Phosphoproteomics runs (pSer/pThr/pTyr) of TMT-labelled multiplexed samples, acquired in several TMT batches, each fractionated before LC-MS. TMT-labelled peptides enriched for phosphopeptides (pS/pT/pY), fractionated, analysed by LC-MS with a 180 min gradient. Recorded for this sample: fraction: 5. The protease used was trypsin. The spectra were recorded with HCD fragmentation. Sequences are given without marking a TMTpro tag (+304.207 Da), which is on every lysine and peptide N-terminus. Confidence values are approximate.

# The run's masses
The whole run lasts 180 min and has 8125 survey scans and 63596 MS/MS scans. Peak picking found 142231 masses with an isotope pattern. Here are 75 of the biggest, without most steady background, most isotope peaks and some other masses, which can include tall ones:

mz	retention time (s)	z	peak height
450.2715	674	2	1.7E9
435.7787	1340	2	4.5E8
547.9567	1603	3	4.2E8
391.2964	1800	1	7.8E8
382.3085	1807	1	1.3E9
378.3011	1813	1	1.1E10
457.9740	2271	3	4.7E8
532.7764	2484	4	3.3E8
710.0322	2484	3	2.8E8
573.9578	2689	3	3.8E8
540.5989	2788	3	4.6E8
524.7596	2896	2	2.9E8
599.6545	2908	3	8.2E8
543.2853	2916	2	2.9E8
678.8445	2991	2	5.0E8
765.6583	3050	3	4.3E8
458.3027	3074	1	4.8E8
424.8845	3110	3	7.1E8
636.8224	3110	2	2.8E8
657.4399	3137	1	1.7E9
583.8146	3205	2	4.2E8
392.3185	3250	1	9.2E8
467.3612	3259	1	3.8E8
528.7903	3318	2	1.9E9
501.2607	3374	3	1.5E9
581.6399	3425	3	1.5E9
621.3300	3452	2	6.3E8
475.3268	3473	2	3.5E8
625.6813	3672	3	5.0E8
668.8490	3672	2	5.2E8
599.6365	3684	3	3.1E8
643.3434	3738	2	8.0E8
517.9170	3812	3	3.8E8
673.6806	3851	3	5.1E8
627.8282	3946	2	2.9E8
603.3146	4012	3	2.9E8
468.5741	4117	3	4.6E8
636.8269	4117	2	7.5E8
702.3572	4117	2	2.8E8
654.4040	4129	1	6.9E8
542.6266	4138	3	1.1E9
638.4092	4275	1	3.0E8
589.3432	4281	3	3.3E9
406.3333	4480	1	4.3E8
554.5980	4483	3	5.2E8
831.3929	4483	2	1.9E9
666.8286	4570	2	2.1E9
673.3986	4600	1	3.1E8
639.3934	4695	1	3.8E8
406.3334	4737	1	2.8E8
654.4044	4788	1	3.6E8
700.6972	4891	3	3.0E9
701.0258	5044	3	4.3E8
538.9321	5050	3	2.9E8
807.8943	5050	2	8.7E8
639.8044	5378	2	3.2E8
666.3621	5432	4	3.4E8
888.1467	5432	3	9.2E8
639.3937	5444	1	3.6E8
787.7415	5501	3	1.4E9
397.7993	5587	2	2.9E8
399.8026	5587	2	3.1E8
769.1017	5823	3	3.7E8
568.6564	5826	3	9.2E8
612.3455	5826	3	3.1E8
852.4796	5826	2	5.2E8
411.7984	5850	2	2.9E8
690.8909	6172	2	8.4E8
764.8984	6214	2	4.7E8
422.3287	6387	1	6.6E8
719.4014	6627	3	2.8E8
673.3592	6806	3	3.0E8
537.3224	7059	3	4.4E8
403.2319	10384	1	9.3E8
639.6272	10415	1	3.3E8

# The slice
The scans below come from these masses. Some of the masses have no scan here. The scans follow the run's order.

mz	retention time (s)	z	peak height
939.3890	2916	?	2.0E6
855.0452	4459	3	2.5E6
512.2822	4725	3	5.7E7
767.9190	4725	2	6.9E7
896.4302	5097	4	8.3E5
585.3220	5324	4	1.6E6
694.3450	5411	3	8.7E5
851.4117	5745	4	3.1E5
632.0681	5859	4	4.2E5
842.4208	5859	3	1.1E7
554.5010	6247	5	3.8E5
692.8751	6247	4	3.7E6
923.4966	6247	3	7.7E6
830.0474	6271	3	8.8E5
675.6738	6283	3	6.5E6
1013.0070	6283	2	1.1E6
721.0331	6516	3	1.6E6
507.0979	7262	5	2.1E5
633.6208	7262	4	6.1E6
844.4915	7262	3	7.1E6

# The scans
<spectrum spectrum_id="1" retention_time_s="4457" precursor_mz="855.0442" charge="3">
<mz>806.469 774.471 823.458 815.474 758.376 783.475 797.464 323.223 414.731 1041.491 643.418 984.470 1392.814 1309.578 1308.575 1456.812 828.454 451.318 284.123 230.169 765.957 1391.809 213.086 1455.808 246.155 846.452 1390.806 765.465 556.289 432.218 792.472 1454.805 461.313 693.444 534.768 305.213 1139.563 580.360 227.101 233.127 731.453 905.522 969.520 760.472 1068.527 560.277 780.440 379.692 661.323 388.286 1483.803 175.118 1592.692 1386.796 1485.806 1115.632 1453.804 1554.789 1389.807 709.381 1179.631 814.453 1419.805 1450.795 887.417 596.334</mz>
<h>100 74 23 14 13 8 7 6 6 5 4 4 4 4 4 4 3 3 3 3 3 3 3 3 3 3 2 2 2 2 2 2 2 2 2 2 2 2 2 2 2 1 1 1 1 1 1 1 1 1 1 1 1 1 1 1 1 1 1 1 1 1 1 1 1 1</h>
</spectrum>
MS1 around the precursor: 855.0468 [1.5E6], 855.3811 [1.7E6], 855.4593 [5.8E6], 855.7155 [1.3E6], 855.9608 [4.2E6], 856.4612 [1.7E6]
Ranking:
1) PYSGFPDAS[Phospho]SEGPEPTQGEAR (0.50)
2) PYSGFPDASS[Phospho]EGPEPTQGEAR (0.40)
Peak assignments under the best match:
- y1, 175.118
- y2, 246.155
- y4, 432.218
- y5, 560.277
- y6, 661.323
- y7, 758.376
- y7^2, 379.692
- y8, 887.417
- y9, 984.470
- y10, 1041.491
- b4, 709.381
- b7, 1068.527
- b8, 1139.563
- whole tag, 305.213

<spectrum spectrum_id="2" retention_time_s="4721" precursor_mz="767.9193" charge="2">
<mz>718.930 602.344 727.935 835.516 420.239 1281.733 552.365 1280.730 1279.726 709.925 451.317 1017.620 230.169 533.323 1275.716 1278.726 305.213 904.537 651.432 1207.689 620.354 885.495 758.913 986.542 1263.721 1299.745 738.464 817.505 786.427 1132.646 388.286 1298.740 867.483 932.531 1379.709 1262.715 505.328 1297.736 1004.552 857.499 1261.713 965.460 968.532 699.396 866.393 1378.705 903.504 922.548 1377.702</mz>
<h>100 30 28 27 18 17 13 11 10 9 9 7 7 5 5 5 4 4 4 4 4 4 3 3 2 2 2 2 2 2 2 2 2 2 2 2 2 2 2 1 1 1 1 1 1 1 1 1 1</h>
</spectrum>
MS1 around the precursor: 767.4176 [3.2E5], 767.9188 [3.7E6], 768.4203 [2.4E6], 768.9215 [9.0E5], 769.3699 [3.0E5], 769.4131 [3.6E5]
Ranking:
1) DIS[Phospho]PSVTK (0.99)
Peak assignments:
- y1, 451.317
- y2, 552.365
- y3, 651.432
- y4, 738.464
- y5, 835.516
- b1, 420.239
- b2, 533.323
- y5-H2O, 817.505
- y6-H3PO4, 904.537
- y7-H3PO4, 1017.620
- b3-H3PO4, 602.344
- b4-H3PO4, 699.396
- b5-H3PO4, 786.427
- b5-H2O, 866.393
- b6-H3PO4, 885.495
- b6-H2O, 965.460
- b7-H3PO4, 986.542
- a2, 505.328
- precursor-H3PO4^2, 718.930
- precursor-H2O^2, 758.913
- whole tag, 305.213

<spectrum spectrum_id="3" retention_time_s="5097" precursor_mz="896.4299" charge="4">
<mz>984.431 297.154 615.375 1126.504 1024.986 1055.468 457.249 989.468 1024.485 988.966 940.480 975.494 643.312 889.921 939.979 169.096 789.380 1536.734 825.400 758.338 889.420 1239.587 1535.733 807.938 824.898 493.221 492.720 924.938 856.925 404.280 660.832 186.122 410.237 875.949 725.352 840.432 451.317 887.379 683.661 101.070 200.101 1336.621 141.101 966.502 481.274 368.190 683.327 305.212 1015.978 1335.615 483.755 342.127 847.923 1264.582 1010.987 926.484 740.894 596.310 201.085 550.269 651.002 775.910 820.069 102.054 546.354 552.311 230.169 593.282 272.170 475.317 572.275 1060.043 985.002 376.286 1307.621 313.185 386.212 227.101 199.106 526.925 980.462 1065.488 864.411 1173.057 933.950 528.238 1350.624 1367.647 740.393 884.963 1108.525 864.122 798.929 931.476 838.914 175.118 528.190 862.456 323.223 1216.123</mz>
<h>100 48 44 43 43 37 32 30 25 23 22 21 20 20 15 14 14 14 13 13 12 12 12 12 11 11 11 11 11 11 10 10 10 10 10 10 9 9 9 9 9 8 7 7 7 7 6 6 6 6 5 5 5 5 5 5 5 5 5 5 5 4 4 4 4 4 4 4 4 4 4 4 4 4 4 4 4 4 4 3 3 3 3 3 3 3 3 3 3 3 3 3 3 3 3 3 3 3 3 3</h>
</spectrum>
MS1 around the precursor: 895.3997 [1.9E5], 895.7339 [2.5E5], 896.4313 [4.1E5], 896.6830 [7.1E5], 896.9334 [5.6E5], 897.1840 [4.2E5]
Ranking:
1) VAAS[Phospho]PRPGAEEQAEAQAPAQLAAPEDADAGGPR (0.99)
Peak assignments:
- y1, 175.118
- y2, 272.170
- y4, 386.212
- y5, 457.249
- y6, 572.275
- y7, 643.312
- y8, 758.338
- y9, 887.379
- y10, 984.431
- y10^2, 492.720
- y11, 1055.468
- y11^2, 528.238
- y12, 1126.504
- y13, 1239.587
- y14, 1367.647
- y16, 1535.733
- b1, 404.280
- b2, 475.317
- b3, 546.354
- b6, 966.502
- b6^2, 483.755
- b9^2, 596.310
- b10^2, 660.832
- b11^2, 725.352
- b12^2, 789.380
- b13^2, 824.898
- b14^2, 889.420
- b15^2, 924.938
- b16^2, 988.966
- b17^2, 1024.485
- b19^2, 1108.525
- y14-NH3, 1350.624
- b4-H3PO4, 615.375
- b12-H3PO4^2, 740.393
- b13-H3PO4^2, 775.910
- b14-H3PO4^2, 840.432
- b15-H3PO4^2, 875.949
- b16-H3PO4^2, 939.979
- b16-NH3^2, 980.462
- b17-H3PO4^2, 975.494
- b17-NH3^2, 1015.978
- a1, 376.286
- internal AP-CO, 141.101
- internal AP, 169.096
- internal PE-CO, 199.106
- internal QA, 200.101
- internal AE, 201.085
- internal PE, 227.101
- internal QAP, 297.154
- internal AQL, 313.185
- internal PED, 342.127
- internal AQAP, 368.190
- internal PAQL, 410.237
- internal PAQLA, 481.274
- internal PEDAD, 528.190
- internal PAQLAA, 552.311
- Q immonium, 101.070
- E immonium, 102.054
- whole tag, 305.212
- y10^2 13C, 493.221
- b12-H3PO4^2 13C, 740.894
- b13^2 13C, 825.400
- b14^2 13C, 889.921
- b16-H3PO4^2 13C, 940.480
- b16^2 13C, 989.468
- b17^2 13C, 1024.986
- y16 13C, 1536.734

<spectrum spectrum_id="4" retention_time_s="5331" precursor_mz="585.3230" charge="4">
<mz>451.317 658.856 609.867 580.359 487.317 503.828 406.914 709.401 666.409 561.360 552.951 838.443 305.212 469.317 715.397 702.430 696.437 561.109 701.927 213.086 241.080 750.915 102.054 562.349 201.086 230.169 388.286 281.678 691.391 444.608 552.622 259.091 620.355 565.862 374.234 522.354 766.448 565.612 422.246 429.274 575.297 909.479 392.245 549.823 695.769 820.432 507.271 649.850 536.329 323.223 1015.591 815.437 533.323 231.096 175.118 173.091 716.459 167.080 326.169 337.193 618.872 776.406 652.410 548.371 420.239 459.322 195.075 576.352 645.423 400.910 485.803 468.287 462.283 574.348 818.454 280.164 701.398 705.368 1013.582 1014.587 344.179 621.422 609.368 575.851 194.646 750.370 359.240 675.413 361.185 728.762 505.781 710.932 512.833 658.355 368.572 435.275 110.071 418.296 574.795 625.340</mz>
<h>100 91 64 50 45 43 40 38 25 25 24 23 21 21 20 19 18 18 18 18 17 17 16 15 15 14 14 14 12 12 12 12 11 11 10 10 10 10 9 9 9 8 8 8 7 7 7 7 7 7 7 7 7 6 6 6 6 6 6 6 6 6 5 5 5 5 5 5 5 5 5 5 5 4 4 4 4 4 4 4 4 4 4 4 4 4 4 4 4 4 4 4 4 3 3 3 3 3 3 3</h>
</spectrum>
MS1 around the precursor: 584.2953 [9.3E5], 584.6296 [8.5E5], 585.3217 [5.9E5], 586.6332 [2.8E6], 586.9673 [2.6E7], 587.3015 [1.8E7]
Ranking: unknown

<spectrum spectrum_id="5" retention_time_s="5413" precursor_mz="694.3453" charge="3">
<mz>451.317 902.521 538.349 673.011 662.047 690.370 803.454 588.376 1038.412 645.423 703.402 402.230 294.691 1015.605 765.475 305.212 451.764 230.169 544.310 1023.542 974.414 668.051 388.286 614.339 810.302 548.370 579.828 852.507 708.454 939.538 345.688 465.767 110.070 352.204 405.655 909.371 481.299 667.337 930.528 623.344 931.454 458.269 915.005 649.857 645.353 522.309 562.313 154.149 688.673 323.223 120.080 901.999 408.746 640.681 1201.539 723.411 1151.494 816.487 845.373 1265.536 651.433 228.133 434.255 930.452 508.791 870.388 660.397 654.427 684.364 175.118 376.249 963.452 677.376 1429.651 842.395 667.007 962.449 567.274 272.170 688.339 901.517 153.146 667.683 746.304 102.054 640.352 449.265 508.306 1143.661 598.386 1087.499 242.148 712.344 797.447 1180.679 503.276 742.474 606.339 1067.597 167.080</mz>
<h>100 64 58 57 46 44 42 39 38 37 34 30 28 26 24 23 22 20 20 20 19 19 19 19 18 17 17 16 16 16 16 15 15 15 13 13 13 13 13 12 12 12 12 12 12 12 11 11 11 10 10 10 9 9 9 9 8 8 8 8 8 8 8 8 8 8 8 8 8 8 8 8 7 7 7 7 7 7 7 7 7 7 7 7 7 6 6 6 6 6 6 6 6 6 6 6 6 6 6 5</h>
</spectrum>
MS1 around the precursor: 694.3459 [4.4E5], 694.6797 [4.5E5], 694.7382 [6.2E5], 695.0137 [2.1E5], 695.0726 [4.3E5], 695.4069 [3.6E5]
Ranking:
1) M[Oxidation]DY[Phospho]VEINIDHK (0.99)
Peak assignments:
- y1, 451.317
- y2, 588.376
- y2^2, 294.691
- y3, 703.402
- y3^2, 352.204
- y4, 816.487
- y4^2, 408.746
- y5, 930.528
- y5^2, 465.767
- y6^2, 522.309
- b2, 567.274
- b3, 810.302
- b4, 909.371
- b5, 1038.412
- b6, 1151.494
- b7, 1265.536
- b2-CH4SO, 503.276
- b3-CH4SO, 746.304
- b4-CH4SO, 845.373
- b5-CH4SO, 974.414
- b6-CH4SO, 1087.499
- b7-CH4SO, 1201.539
- b9-CH4SO, 1429.651
- precursor-CH4SO^3, 673.011
- precursor-H2O^3, 688.339
- precursor-NH3^3, 688.673
- E immonium, 102.054
- H immonium, 110.070
- whole tag, 305.212

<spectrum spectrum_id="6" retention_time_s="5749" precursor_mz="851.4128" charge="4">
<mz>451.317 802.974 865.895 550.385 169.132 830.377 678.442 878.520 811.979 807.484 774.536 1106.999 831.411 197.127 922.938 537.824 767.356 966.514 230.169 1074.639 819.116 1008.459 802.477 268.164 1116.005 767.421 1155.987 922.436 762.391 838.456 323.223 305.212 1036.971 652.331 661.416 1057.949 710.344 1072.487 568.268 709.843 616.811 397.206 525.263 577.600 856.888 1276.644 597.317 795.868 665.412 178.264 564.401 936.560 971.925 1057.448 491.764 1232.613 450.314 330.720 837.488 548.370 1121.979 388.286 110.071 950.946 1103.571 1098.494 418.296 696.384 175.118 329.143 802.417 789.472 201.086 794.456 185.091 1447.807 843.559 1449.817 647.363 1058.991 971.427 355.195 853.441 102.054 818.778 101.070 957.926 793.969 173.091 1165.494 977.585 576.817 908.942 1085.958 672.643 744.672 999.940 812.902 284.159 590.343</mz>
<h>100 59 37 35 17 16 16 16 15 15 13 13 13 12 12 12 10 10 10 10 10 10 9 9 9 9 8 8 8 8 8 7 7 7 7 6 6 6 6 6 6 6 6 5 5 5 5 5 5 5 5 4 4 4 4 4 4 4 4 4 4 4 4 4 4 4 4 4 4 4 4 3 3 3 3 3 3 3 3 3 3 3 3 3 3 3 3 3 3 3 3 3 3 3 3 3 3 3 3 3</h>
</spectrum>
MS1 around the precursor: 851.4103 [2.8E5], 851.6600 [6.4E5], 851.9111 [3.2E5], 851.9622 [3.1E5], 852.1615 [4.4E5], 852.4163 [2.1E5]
Ranking:
1) YEVAAQHEADDGS[Phospho]ALGDGASPVAEQVK (0.99)
Peak assignments:
- y1, 451.317
- y2, 550.385
- y3, 678.442
- y4, 807.484
- y5, 878.520
- y6, 977.585
- y7, 1074.639
- y7^2, 537.824
- b2, 597.317
- b3, 696.384
- b4, 767.421
- b5, 838.456
- b6, 966.514
- b7, 1103.571
- b8, 1232.613
- b8^2, 616.811
- b9^2, 652.331
- b10^2, 709.843
- b11^2, 767.356
- b12^2, 795.868
- b15^2, 971.427
- b16^2, 999.940
- b17^2, 1057.448
- b18^2, 1085.958
- y3-NH3, 661.416
- y4-H2O, 789.472
- b13-H3PO4^2, 830.377
- b14-H3PO4^2, 865.895
- b15-H3PO4^2, 922.436
- b16-H3PO4^2, 950.946
- b17-H3PO4^2, 1008.459
- b18-H3PO4^2, 1036.971
- b19-H3PO4^2, 1072.487
- b20-H3PO4^2, 1116.005
- b20-H2O^2, 1155.987
- internal PV-CO, 169.132
- internal EA-CO, 173.091
- internal SP, 185.091
- internal PV, 197.127
- internal EA, 201.086
- internal PVA, 268.164
- internal SPV, 284.159
- internal AEQ, 329.143
- internal ASPV, 355.195
- internal PVAE, 397.206
- internal PVAEQ, 525.263
- Q immonium, 101.070
- E immonium, 102.054
- H immonium, 110.071
- whole tag, 305.212
- b10^2 13C, 710.344
- b15-H3PO4^2 13C, 922.938
- b15^2 13C, 971.925
- b17^2 13C, 1057.949

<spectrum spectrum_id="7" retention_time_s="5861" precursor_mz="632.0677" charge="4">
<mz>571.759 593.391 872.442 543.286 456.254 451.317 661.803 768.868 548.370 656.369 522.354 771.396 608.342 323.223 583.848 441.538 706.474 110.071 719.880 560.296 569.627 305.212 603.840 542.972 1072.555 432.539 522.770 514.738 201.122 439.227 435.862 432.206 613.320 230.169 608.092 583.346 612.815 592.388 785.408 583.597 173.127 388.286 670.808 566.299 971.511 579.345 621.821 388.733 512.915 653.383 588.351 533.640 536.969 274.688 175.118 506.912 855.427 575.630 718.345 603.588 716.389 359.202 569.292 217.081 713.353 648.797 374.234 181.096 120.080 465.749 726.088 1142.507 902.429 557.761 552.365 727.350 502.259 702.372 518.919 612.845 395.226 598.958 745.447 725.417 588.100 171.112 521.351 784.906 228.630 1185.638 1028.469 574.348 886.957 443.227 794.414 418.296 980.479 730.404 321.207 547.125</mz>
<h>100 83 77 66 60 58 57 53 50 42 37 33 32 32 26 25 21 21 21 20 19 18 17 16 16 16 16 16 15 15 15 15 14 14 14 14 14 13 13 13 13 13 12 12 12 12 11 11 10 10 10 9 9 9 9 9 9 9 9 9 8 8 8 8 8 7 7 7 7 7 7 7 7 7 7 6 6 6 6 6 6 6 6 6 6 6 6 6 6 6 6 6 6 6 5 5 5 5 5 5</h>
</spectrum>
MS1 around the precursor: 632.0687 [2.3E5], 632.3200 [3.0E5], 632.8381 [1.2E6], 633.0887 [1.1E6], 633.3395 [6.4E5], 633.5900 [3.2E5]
Ranking:
1) RGS[Phospho]DIDNPTLTVTDISPPSR (0.90)
Peak assignments:
- y1, 175.118
- y3, 359.202
- y4, 456.254
- y4^2, 228.630
- y5, 543.286
- y6, 656.369
- y7, 771.396
- y8, 872.442
- y9, 971.511
- y10, 1072.555
- y11, 1185.638
- b6, 1028.469
- b6^2, 514.738
- b7, 1142.507
- b7^2, 571.759
- b9^2, 670.808
- b10^2, 727.350
- y4-NH3, 439.227
- b6-H3PO4^2, 465.749
- b7-H3PO4^2, 522.770
- b9-H3PO4^2, 621.821
- b9-H2O^2, 661.803
- b10-H2O^2, 718.345
- b11-H2O^2, 768.868
- internal ISPP, 395.226
- whole tag, 305.212

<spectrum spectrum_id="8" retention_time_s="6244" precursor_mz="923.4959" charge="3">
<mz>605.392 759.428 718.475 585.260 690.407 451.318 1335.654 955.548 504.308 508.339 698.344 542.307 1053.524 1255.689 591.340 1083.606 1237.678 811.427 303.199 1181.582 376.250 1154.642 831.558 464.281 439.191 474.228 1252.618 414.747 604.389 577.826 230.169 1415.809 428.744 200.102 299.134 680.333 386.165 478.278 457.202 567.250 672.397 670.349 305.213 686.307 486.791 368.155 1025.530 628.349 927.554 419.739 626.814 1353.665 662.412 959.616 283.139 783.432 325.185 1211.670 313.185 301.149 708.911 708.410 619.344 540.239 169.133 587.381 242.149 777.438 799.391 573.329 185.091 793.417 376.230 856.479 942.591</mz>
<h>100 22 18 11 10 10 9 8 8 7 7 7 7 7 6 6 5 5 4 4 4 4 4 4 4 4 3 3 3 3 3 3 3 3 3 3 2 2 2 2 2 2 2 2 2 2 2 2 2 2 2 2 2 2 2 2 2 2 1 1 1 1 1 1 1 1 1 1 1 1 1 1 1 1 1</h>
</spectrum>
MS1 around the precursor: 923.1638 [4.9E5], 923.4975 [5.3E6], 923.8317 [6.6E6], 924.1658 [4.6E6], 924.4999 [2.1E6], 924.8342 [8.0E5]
Ranking:
1) AQSVS[Phospho]PVQATPSGGSAQLLPGK (0.90)
Peak assignments:
- y1, 451.318
- y2, 508.339
- y3, 605.392
- y3^2, 303.199
- y4, 718.475
- y5, 831.558
- y6, 959.616
- y12, 1415.809
- y12^2, 708.410
- b1, 376.250
- b2, 504.308
- b3, 591.340
- b4, 690.407
- b7, 1053.524
- b8, 1181.582
- b9, 1252.618
- b10, 1353.665
- y3-H2O, 587.381
- y6-NH3, 942.591
- b3-H2O, 573.329
- b4-H2O, 672.397
- b5-H3PO4, 759.428
- b6-H3PO4, 856.479
- b7-H3PO4, 955.548
- b8-H3PO4, 1083.606
- b9-H3PO4, 1154.642
- b10-H3PO4, 1255.689
- b10-H2O, 1335.654
- a4, 662.412
- a7, 1025.530
- internal PS, 185.091
- internal QA, 200.102
- internal QL, 242.149
- internal QAT-H2O, 283.139
- internal PSGG, 299.134
- internal QAT, 301.149
- internal AQL, 313.185
- internal PVQ, 325.185
- internal PSGGS, 386.165
- internal PSGGSA, 457.202
- whole tag, 305.213
- y12^2 13C, 708.911

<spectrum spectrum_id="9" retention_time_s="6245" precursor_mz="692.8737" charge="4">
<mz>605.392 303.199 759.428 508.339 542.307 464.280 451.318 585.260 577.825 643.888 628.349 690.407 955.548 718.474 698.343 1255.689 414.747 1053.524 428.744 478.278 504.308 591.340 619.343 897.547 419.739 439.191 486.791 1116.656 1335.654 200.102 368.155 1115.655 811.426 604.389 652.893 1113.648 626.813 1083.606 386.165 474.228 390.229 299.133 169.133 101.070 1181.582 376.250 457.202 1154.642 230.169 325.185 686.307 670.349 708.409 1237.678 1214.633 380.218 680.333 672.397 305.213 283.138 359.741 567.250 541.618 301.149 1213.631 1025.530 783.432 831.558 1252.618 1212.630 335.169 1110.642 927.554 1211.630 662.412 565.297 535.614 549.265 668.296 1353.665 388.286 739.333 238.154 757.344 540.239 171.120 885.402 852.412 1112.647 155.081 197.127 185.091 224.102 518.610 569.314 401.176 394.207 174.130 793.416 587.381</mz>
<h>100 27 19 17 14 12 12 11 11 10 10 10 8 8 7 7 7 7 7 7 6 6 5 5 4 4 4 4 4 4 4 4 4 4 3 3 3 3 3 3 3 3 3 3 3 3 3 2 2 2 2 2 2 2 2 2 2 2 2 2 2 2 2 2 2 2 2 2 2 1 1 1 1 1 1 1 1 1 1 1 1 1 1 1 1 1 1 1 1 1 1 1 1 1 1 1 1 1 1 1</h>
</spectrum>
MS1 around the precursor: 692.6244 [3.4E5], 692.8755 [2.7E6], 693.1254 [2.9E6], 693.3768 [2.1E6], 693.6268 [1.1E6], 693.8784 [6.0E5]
The same neutral mass as scan 8, in a different charge state and at about the same time. Recurring here: that scan's b10, y1, y2, y3, y3^2, y4, y5 and y12^2.
Ranking:
1) AQSVS[Phospho]PVQATPSGGSAQLLPGK (0.99)
Peak assignments:
- y1, 451.318
- y2, 508.339
- y3, 605.392
- y3^2, 303.199
- y4, 718.474
- y4^2, 359.741
- y5, 831.558
- y12^2, 708.409
- b1, 376.250
- b2, 504.308
- b3, 591.340
- b4, 690.407
- b7, 1053.524
- b8, 1181.582
- b9, 1252.618
- b10, 1353.665
- y3-H2O, 587.381
- b4-H2O, 672.397
- b5-H3PO4, 759.428
- b7-H3PO4, 955.548
- b8-H3PO4, 1083.606
- b9-H3PO4, 1154.642
- b10-H3PO4, 1255.689
- b10-H2O, 1335.654
- a4, 662.412
- a7, 1025.530
- internal PG, 155.081
- internal PV-CO, 169.133
- internal PS, 185.091
- internal PV, 197.127
- internal QA, 200.102
- internal QAT-H2O, 283.138
- internal PSGG, 299.133
- internal QAT, 301.149
- internal PVQ, 325.185
- internal PSGGS, 386.165
- internal PSGGSA, 457.202
- Q immonium, 101.070
- whole tag, 305.213

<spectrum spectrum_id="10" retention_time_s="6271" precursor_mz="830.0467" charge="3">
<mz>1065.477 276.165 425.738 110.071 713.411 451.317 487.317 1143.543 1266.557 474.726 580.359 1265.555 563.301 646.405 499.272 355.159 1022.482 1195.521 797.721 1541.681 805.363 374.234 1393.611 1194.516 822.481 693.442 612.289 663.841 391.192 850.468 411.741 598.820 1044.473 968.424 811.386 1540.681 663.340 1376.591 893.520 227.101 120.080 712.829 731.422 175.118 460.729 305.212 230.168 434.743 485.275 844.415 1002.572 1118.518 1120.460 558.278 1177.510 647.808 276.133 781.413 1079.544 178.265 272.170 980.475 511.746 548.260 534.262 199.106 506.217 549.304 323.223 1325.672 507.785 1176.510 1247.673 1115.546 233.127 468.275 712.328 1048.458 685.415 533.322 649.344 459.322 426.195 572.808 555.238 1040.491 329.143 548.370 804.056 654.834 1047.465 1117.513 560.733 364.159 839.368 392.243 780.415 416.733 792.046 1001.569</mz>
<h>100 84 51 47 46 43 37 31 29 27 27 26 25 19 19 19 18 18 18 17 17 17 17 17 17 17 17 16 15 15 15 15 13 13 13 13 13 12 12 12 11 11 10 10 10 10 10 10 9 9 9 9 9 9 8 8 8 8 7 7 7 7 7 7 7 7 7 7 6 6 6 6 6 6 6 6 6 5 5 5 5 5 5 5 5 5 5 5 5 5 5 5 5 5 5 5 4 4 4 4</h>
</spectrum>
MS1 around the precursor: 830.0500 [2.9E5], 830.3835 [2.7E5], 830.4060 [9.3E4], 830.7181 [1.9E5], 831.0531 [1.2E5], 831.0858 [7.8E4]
Ranking:
1) S[Phospho]LPEHFQAEPYGLEDDTR (0.95)
Peak assignments:
- y1, 175.118
- y2, 276.165
- y3, 391.192
- y4, 506.217
- y7, 805.363
- y8, 968.424
- y9, 1065.477
- y10, 1194.516
- y11, 1265.555
- y12, 1393.611
- y13, 1540.681
- y14^2, 839.368
- b4, 811.386
- b5^2, 474.726
- b6^2, 548.260
- b7^2, 612.289
- b8^2, 647.808
- b9^2, 712.328
- y9-H2O, 1047.465
- y9-NH3, 1048.458
- y10-H2O, 1176.510
- y12-NH3, 1376.591
- b2-H3PO4, 487.317
- b4-H3PO4, 713.411
- b5-H3PO4, 850.468
- b5-H3PO4^2, 425.738
- b6-H3PO4^2, 499.272
- b7-H3PO4^2, 563.301
- b8-H3PO4^2, 598.820
- b9-H3PO4, 1325.672
- b9-H3PO4^2, 663.340
- internal PE-CO, 199.106
- internal PE, 227.101
- internal FQ, 276.133
- internal QAE, 329.143
- internal PEH, 364.159
- internal QAEP, 426.195
- H immonium, 110.071
- F immonium, 120.080
- whole tag, 305.212
- b9-H3PO4^2 13C, 663.841
- y10-H2O 13C, 1177.510
- y10 13C, 1195.521
- y11 13C, 1266.557
- y13 13C, 1541.681

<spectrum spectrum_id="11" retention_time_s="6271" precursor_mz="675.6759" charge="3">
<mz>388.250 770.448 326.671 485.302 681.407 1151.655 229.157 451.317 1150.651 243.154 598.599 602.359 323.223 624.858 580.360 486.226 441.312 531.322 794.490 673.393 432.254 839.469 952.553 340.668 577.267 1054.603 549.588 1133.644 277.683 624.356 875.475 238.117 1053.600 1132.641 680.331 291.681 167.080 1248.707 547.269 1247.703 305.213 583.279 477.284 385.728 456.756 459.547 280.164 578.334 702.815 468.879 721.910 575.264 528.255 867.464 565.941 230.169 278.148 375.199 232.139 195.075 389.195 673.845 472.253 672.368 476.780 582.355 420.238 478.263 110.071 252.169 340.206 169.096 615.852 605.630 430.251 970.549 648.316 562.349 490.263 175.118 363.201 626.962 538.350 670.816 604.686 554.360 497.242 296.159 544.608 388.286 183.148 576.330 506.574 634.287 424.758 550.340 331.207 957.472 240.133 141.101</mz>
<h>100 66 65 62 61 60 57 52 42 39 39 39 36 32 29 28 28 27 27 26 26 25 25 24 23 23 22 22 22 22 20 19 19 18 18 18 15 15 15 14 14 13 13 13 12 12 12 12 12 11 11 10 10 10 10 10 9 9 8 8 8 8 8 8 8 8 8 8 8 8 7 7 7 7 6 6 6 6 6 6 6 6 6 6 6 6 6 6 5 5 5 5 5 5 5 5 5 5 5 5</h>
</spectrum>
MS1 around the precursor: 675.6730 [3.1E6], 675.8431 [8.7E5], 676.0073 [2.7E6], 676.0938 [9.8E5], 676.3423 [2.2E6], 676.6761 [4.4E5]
Ranking:
1) T[Phospho]PPPPTLS[Phospho]PAAVTVGR (0.99)
Peak assignments:
- y1, 175.118
- y2, 232.139
- y3, 331.207
- y4, 432.254
- y5, 531.322
- y6, 602.359
- y7, 673.393
- y8, 770.448
- y8^2, 385.728
- b1, 486.226
- b2, 583.279
- b3, 680.331
- y9-H3PO4, 839.469
- y9-H3PO4^2, 420.238
- y10-H3PO4, 952.553
- y10-H3PO4^2, 476.780
- y11-H3PO4, 1053.600
- y12-H3PO4, 1150.651
- y13-H3PO4, 1247.703
- y13-H3PO4^2, 624.356
- b2-H3PO4, 485.302
- b3-H3PO4, 582.355
- b6-H2O, 957.472
- internal PAA, 240.133
- internal PPT-H2O, 278.148
- internal PPT, 296.159
- internal PPPPT, 490.263
- whole tag, 305.213
- y13-H3PO4^2 13C, 624.858
- y11-H3PO4 13C, 1054.603
- y12-H3PO4 13C, 1151.655
- y13-H3PO4 13C, 1248.707

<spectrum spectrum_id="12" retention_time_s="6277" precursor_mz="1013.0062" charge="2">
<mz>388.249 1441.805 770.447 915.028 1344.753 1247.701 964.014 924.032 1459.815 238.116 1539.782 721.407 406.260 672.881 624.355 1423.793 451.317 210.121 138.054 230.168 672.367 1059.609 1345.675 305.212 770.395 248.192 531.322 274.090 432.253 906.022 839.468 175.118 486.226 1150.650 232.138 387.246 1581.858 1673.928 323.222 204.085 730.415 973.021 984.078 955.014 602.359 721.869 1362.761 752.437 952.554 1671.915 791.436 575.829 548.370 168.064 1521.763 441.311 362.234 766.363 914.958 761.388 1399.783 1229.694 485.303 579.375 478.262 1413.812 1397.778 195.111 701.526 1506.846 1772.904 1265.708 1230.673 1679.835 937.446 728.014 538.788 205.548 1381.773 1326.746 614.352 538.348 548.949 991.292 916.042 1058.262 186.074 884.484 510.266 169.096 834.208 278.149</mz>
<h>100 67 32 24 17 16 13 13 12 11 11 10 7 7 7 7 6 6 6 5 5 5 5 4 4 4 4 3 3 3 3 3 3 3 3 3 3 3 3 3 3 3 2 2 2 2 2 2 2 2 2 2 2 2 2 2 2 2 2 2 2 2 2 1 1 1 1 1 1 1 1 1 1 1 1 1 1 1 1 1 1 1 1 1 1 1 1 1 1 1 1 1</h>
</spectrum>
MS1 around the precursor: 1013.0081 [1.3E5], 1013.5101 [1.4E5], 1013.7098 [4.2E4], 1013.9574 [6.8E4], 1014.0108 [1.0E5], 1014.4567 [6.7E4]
Same neutral mass as scan 11, in a different charge state and at about the same time. The peaks in common include that scan's b1, y1, y2, y4, y5, y6 and y8.
Ranking:
1) T[Phospho]PPPPTLS[Phospho]PAAVTVGR (0.99)
Peak assignments:
- y1, 175.118
- y2, 232.138
- y4, 432.253
- y5, 531.322
- y6, 602.359
- y8, 770.447
- y9, 937.446
- y13, 1345.675
- y14^2, 721.869
- y15, 1539.782
- y15^2, 770.395
- b1, 486.226
- y8-H2O, 752.437
- y9-H3PO4, 839.468
- y10-H3PO4, 952.554
- y12-H3PO4, 1150.650
- y12-H3PO4^2, 575.829
- y13-H3PO4, 1247.701
- y13-H3PO4^2, 624.355
- y14-H3PO4, 1344.753
- y14-H3PO4^2, 672.881
- y15-H3PO4, 1441.805
- y15-H2O, 1521.763
- y15-H3PO4^2, 721.407
- y15-H2O^2, 761.388
- b2-H3PO4, 485.303
- precursor-H3PO4^2, 964.014
- internal PA, 169.096
- internal PP, 195.111
- whole tag, 305.212

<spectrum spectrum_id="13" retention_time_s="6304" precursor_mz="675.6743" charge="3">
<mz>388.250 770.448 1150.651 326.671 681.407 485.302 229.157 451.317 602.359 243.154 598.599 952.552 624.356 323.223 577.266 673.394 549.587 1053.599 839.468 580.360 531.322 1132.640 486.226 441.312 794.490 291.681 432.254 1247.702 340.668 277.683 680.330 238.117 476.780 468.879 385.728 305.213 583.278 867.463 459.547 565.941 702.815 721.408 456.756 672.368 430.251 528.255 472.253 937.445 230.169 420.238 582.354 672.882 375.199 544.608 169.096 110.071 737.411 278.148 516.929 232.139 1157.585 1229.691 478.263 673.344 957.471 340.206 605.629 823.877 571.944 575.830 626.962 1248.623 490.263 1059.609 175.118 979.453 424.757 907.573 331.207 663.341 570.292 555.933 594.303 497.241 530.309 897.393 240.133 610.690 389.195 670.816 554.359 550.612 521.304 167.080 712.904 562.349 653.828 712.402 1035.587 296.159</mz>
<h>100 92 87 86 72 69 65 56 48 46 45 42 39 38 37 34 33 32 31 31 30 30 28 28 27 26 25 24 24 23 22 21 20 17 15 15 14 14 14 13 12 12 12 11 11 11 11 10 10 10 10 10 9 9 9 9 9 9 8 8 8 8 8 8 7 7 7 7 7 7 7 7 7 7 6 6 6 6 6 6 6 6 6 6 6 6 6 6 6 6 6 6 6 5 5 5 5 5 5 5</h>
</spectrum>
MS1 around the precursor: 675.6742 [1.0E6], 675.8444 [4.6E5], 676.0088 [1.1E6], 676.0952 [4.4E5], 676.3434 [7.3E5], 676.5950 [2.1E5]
Same neutral mass as scan 12, at another charge and at about the same time. Recurring here: scan 12's b1, y1, y2, y4, y5, y6, y8 and y9.
Ranking:
1) T[Phospho]PPPPTLS[Phospho]PAAVTVGR (0.99)
Peak assignments:
- y1, 175.118
- y2, 232.139
- y3, 331.207
- y4, 432.254
- y5, 531.322
- y6, 602.359
- y7, 673.394
- y8, 770.448
- y8^2, 385.728
- y9, 937.445
- y12, 1248.623
- y13^2, 673.344
- b1, 486.226
- b2, 583.278
- b3, 680.330
- y9-H3PO4, 839.468
- y9-H3PO4^2, 420.238
- y10-H3PO4, 952.552
- y10-H3PO4^2, 476.780
- y11-H3PO4, 1053.599
- y12-H3PO4, 1150.651
- y12-H3PO4^2, 575.830
- y13-H3PO4, 1247.702
- y13-H3PO4^2, 624.356
- y14-H3PO4^2, 672.882
- y15-H3PO4^2, 721.408
- b2-H3PO4, 485.302
- b3-H3PO4, 582.354
- b6-H2O, 957.471
- b8-H3PO4, 1157.585
- internal PAA, 240.133
- internal PPT-H2O, 278.148
- internal PPT, 296.159
- internal PPPPT, 490.263
- whole tag, 305.213

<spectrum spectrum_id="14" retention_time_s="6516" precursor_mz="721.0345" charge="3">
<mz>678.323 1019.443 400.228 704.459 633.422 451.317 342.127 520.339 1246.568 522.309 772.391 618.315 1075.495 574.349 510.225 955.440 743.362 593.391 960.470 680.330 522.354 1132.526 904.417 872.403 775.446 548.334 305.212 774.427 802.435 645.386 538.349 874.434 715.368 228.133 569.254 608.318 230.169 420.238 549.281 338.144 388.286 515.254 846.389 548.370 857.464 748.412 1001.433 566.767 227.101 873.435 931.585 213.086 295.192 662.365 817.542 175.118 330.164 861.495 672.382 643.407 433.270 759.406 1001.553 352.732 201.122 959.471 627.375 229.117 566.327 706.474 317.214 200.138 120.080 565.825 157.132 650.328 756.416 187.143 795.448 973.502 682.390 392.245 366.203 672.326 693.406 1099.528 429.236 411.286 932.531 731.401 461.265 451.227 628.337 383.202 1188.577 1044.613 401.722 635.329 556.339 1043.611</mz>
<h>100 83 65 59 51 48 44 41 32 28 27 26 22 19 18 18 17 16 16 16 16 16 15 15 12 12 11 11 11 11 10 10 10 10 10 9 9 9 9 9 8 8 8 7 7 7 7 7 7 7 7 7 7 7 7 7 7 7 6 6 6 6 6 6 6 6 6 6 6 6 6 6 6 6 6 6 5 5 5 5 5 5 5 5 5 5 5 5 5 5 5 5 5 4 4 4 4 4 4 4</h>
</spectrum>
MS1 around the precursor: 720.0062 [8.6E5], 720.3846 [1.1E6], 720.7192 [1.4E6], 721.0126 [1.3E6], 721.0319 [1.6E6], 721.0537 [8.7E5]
Ranking:
1) DEEPEDINIAIS[Phospho]K (0.99)
Peak assignments:
- y1, 451.317
- y2, 618.315
- y3, 731.401
- y3^2, 366.203
- y4, 802.435
- y4^2, 401.722
- b1, 420.238
- b2, 549.281
- b3, 678.323
- b5, 904.417
- b6, 1019.443
- b7, 1132.526
- b8, 1246.568
- y2-H3PO4, 520.339
- y3-H3PO4, 633.422
- y3-H3PO4^2, 317.214
- y4-H3PO4, 704.459
- y4-H3PO4^2, 352.732
- y5-H3PO4, 817.542
- y6-H3PO4, 931.585
- b6-H2O, 1001.433
- a1, 392.245
- a3, 650.328
- internal IN-CO, 200.138
- internal DI-CO, 201.122
- internal EP, 227.101
- internal IN, 228.133
- internal DI, 229.117
- internal PED, 342.127
- internal PEDIN, 569.254
- whole tag, 305.212

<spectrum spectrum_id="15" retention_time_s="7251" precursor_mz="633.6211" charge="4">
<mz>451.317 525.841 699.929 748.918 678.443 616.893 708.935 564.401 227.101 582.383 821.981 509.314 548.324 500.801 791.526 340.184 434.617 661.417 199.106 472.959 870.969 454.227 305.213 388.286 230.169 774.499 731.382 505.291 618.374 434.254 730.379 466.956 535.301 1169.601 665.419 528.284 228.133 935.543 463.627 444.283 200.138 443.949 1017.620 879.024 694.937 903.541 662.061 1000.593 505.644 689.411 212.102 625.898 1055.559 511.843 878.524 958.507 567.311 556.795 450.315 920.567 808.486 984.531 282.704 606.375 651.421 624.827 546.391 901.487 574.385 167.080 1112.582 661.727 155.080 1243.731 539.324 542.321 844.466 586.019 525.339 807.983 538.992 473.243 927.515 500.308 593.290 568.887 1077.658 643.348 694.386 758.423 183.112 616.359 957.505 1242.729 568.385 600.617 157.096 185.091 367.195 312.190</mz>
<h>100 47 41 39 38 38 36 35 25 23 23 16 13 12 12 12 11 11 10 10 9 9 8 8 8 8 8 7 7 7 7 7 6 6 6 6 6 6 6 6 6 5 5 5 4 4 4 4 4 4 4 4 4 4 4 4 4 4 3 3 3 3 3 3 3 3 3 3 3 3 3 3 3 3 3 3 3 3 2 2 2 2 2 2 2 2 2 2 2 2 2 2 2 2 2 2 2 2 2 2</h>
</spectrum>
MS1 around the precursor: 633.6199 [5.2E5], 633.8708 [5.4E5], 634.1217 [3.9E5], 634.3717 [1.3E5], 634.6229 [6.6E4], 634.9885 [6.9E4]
Ranking:
1) EALKIS[Phospho]PSPELNLK (0.95)
Peak assignments:
- y1, 451.317
- y2, 564.401
- y2^2, 282.704
- y3, 678.443
- y4, 791.526
- y5, 920.567
- y6, 1017.620
- y6^2, 509.314
- b1, 434.254
- b2, 505.291
- b3, 618.374
- b4^2, 525.841
- b5^2, 582.383
- b10^2, 870.969
- b11^2, 927.515
- b12^2, 984.531
- y2-H2O, 546.391
- y3-NH3, 661.417
- y4-NH3, 774.499
- y5-NH3, 903.541
- y6-NH3, 1000.593
- y6-H2O^2, 500.308
- y6-NH3^2, 500.801
- b6-H3PO4^2, 616.893
- b7-H3PO4^2, 665.419
- b8-H3PO4^2, 708.935
- b8-H2O^2, 748.918
- b10-H3PO4^2, 821.981
- b11-H3PO4^2, 878.524
- b12-H3PO4^2, 935.543
- internal PS-CO, 157.096
- internal PS-H2O, 167.080
- internal PS, 185.091
- internal PE-CO, 199.106
- internal LN-CO, 200.138
- internal PE, 227.101
- internal LN, 228.133
- internal PEL, 340.184
- internal PELN, 454.227
- internal PELNL, 567.311
- whole tag, 305.213
- b11-H3PO4^2 13C, 879.024

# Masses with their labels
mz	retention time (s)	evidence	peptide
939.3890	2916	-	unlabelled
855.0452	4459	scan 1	PYSGFPDAS[Phospho]SEGPEPTQGEAR (site uncertain)
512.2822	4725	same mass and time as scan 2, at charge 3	DIS[Phospho]PSVTK
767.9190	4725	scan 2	DIS[Phospho]PSVTK
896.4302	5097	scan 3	VAAS[Phospho]PRPGAEEQAEAQAPAQLAAPEDADAGGPR
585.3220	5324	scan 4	unlabelled
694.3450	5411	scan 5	M[Oxidation]DY[Phospho]VEINIDHK
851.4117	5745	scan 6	YEVAAQHEADDGS[Phospho]ALGDGASPVAEQVK
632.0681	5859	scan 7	RGS[Phospho]DIDNPTLTVTDISPPSR
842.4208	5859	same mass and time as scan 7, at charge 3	RGS[Phospho]DIDNPTLTVTDISPPSR
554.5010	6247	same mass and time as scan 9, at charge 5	AQSVS[Phospho]PVQATPSGGSAQLLPGK
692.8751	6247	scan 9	AQSVS[Phospho]PVQATPSGGSAQLLPGK
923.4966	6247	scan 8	AQSVS[Phospho]PVQATPSGGSAQLLPGK
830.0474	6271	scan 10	S[Phospho]LPEHFQAEPYGLEDDTR
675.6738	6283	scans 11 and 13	T[Phospho]PPPPTLS[Phospho]PAAVTVGR
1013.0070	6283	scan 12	T[Phospho]PPPPTLS[Phospho]PAAVTVGR
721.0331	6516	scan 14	DEEPEDINIAIS[Phospho]K
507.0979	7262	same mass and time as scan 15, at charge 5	EALKIS[Phospho]PSPELNLK
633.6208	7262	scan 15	EALKIS[Phospho]PSPELNLK
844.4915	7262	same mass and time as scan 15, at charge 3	EALKIS[Phospho]PSPELNLK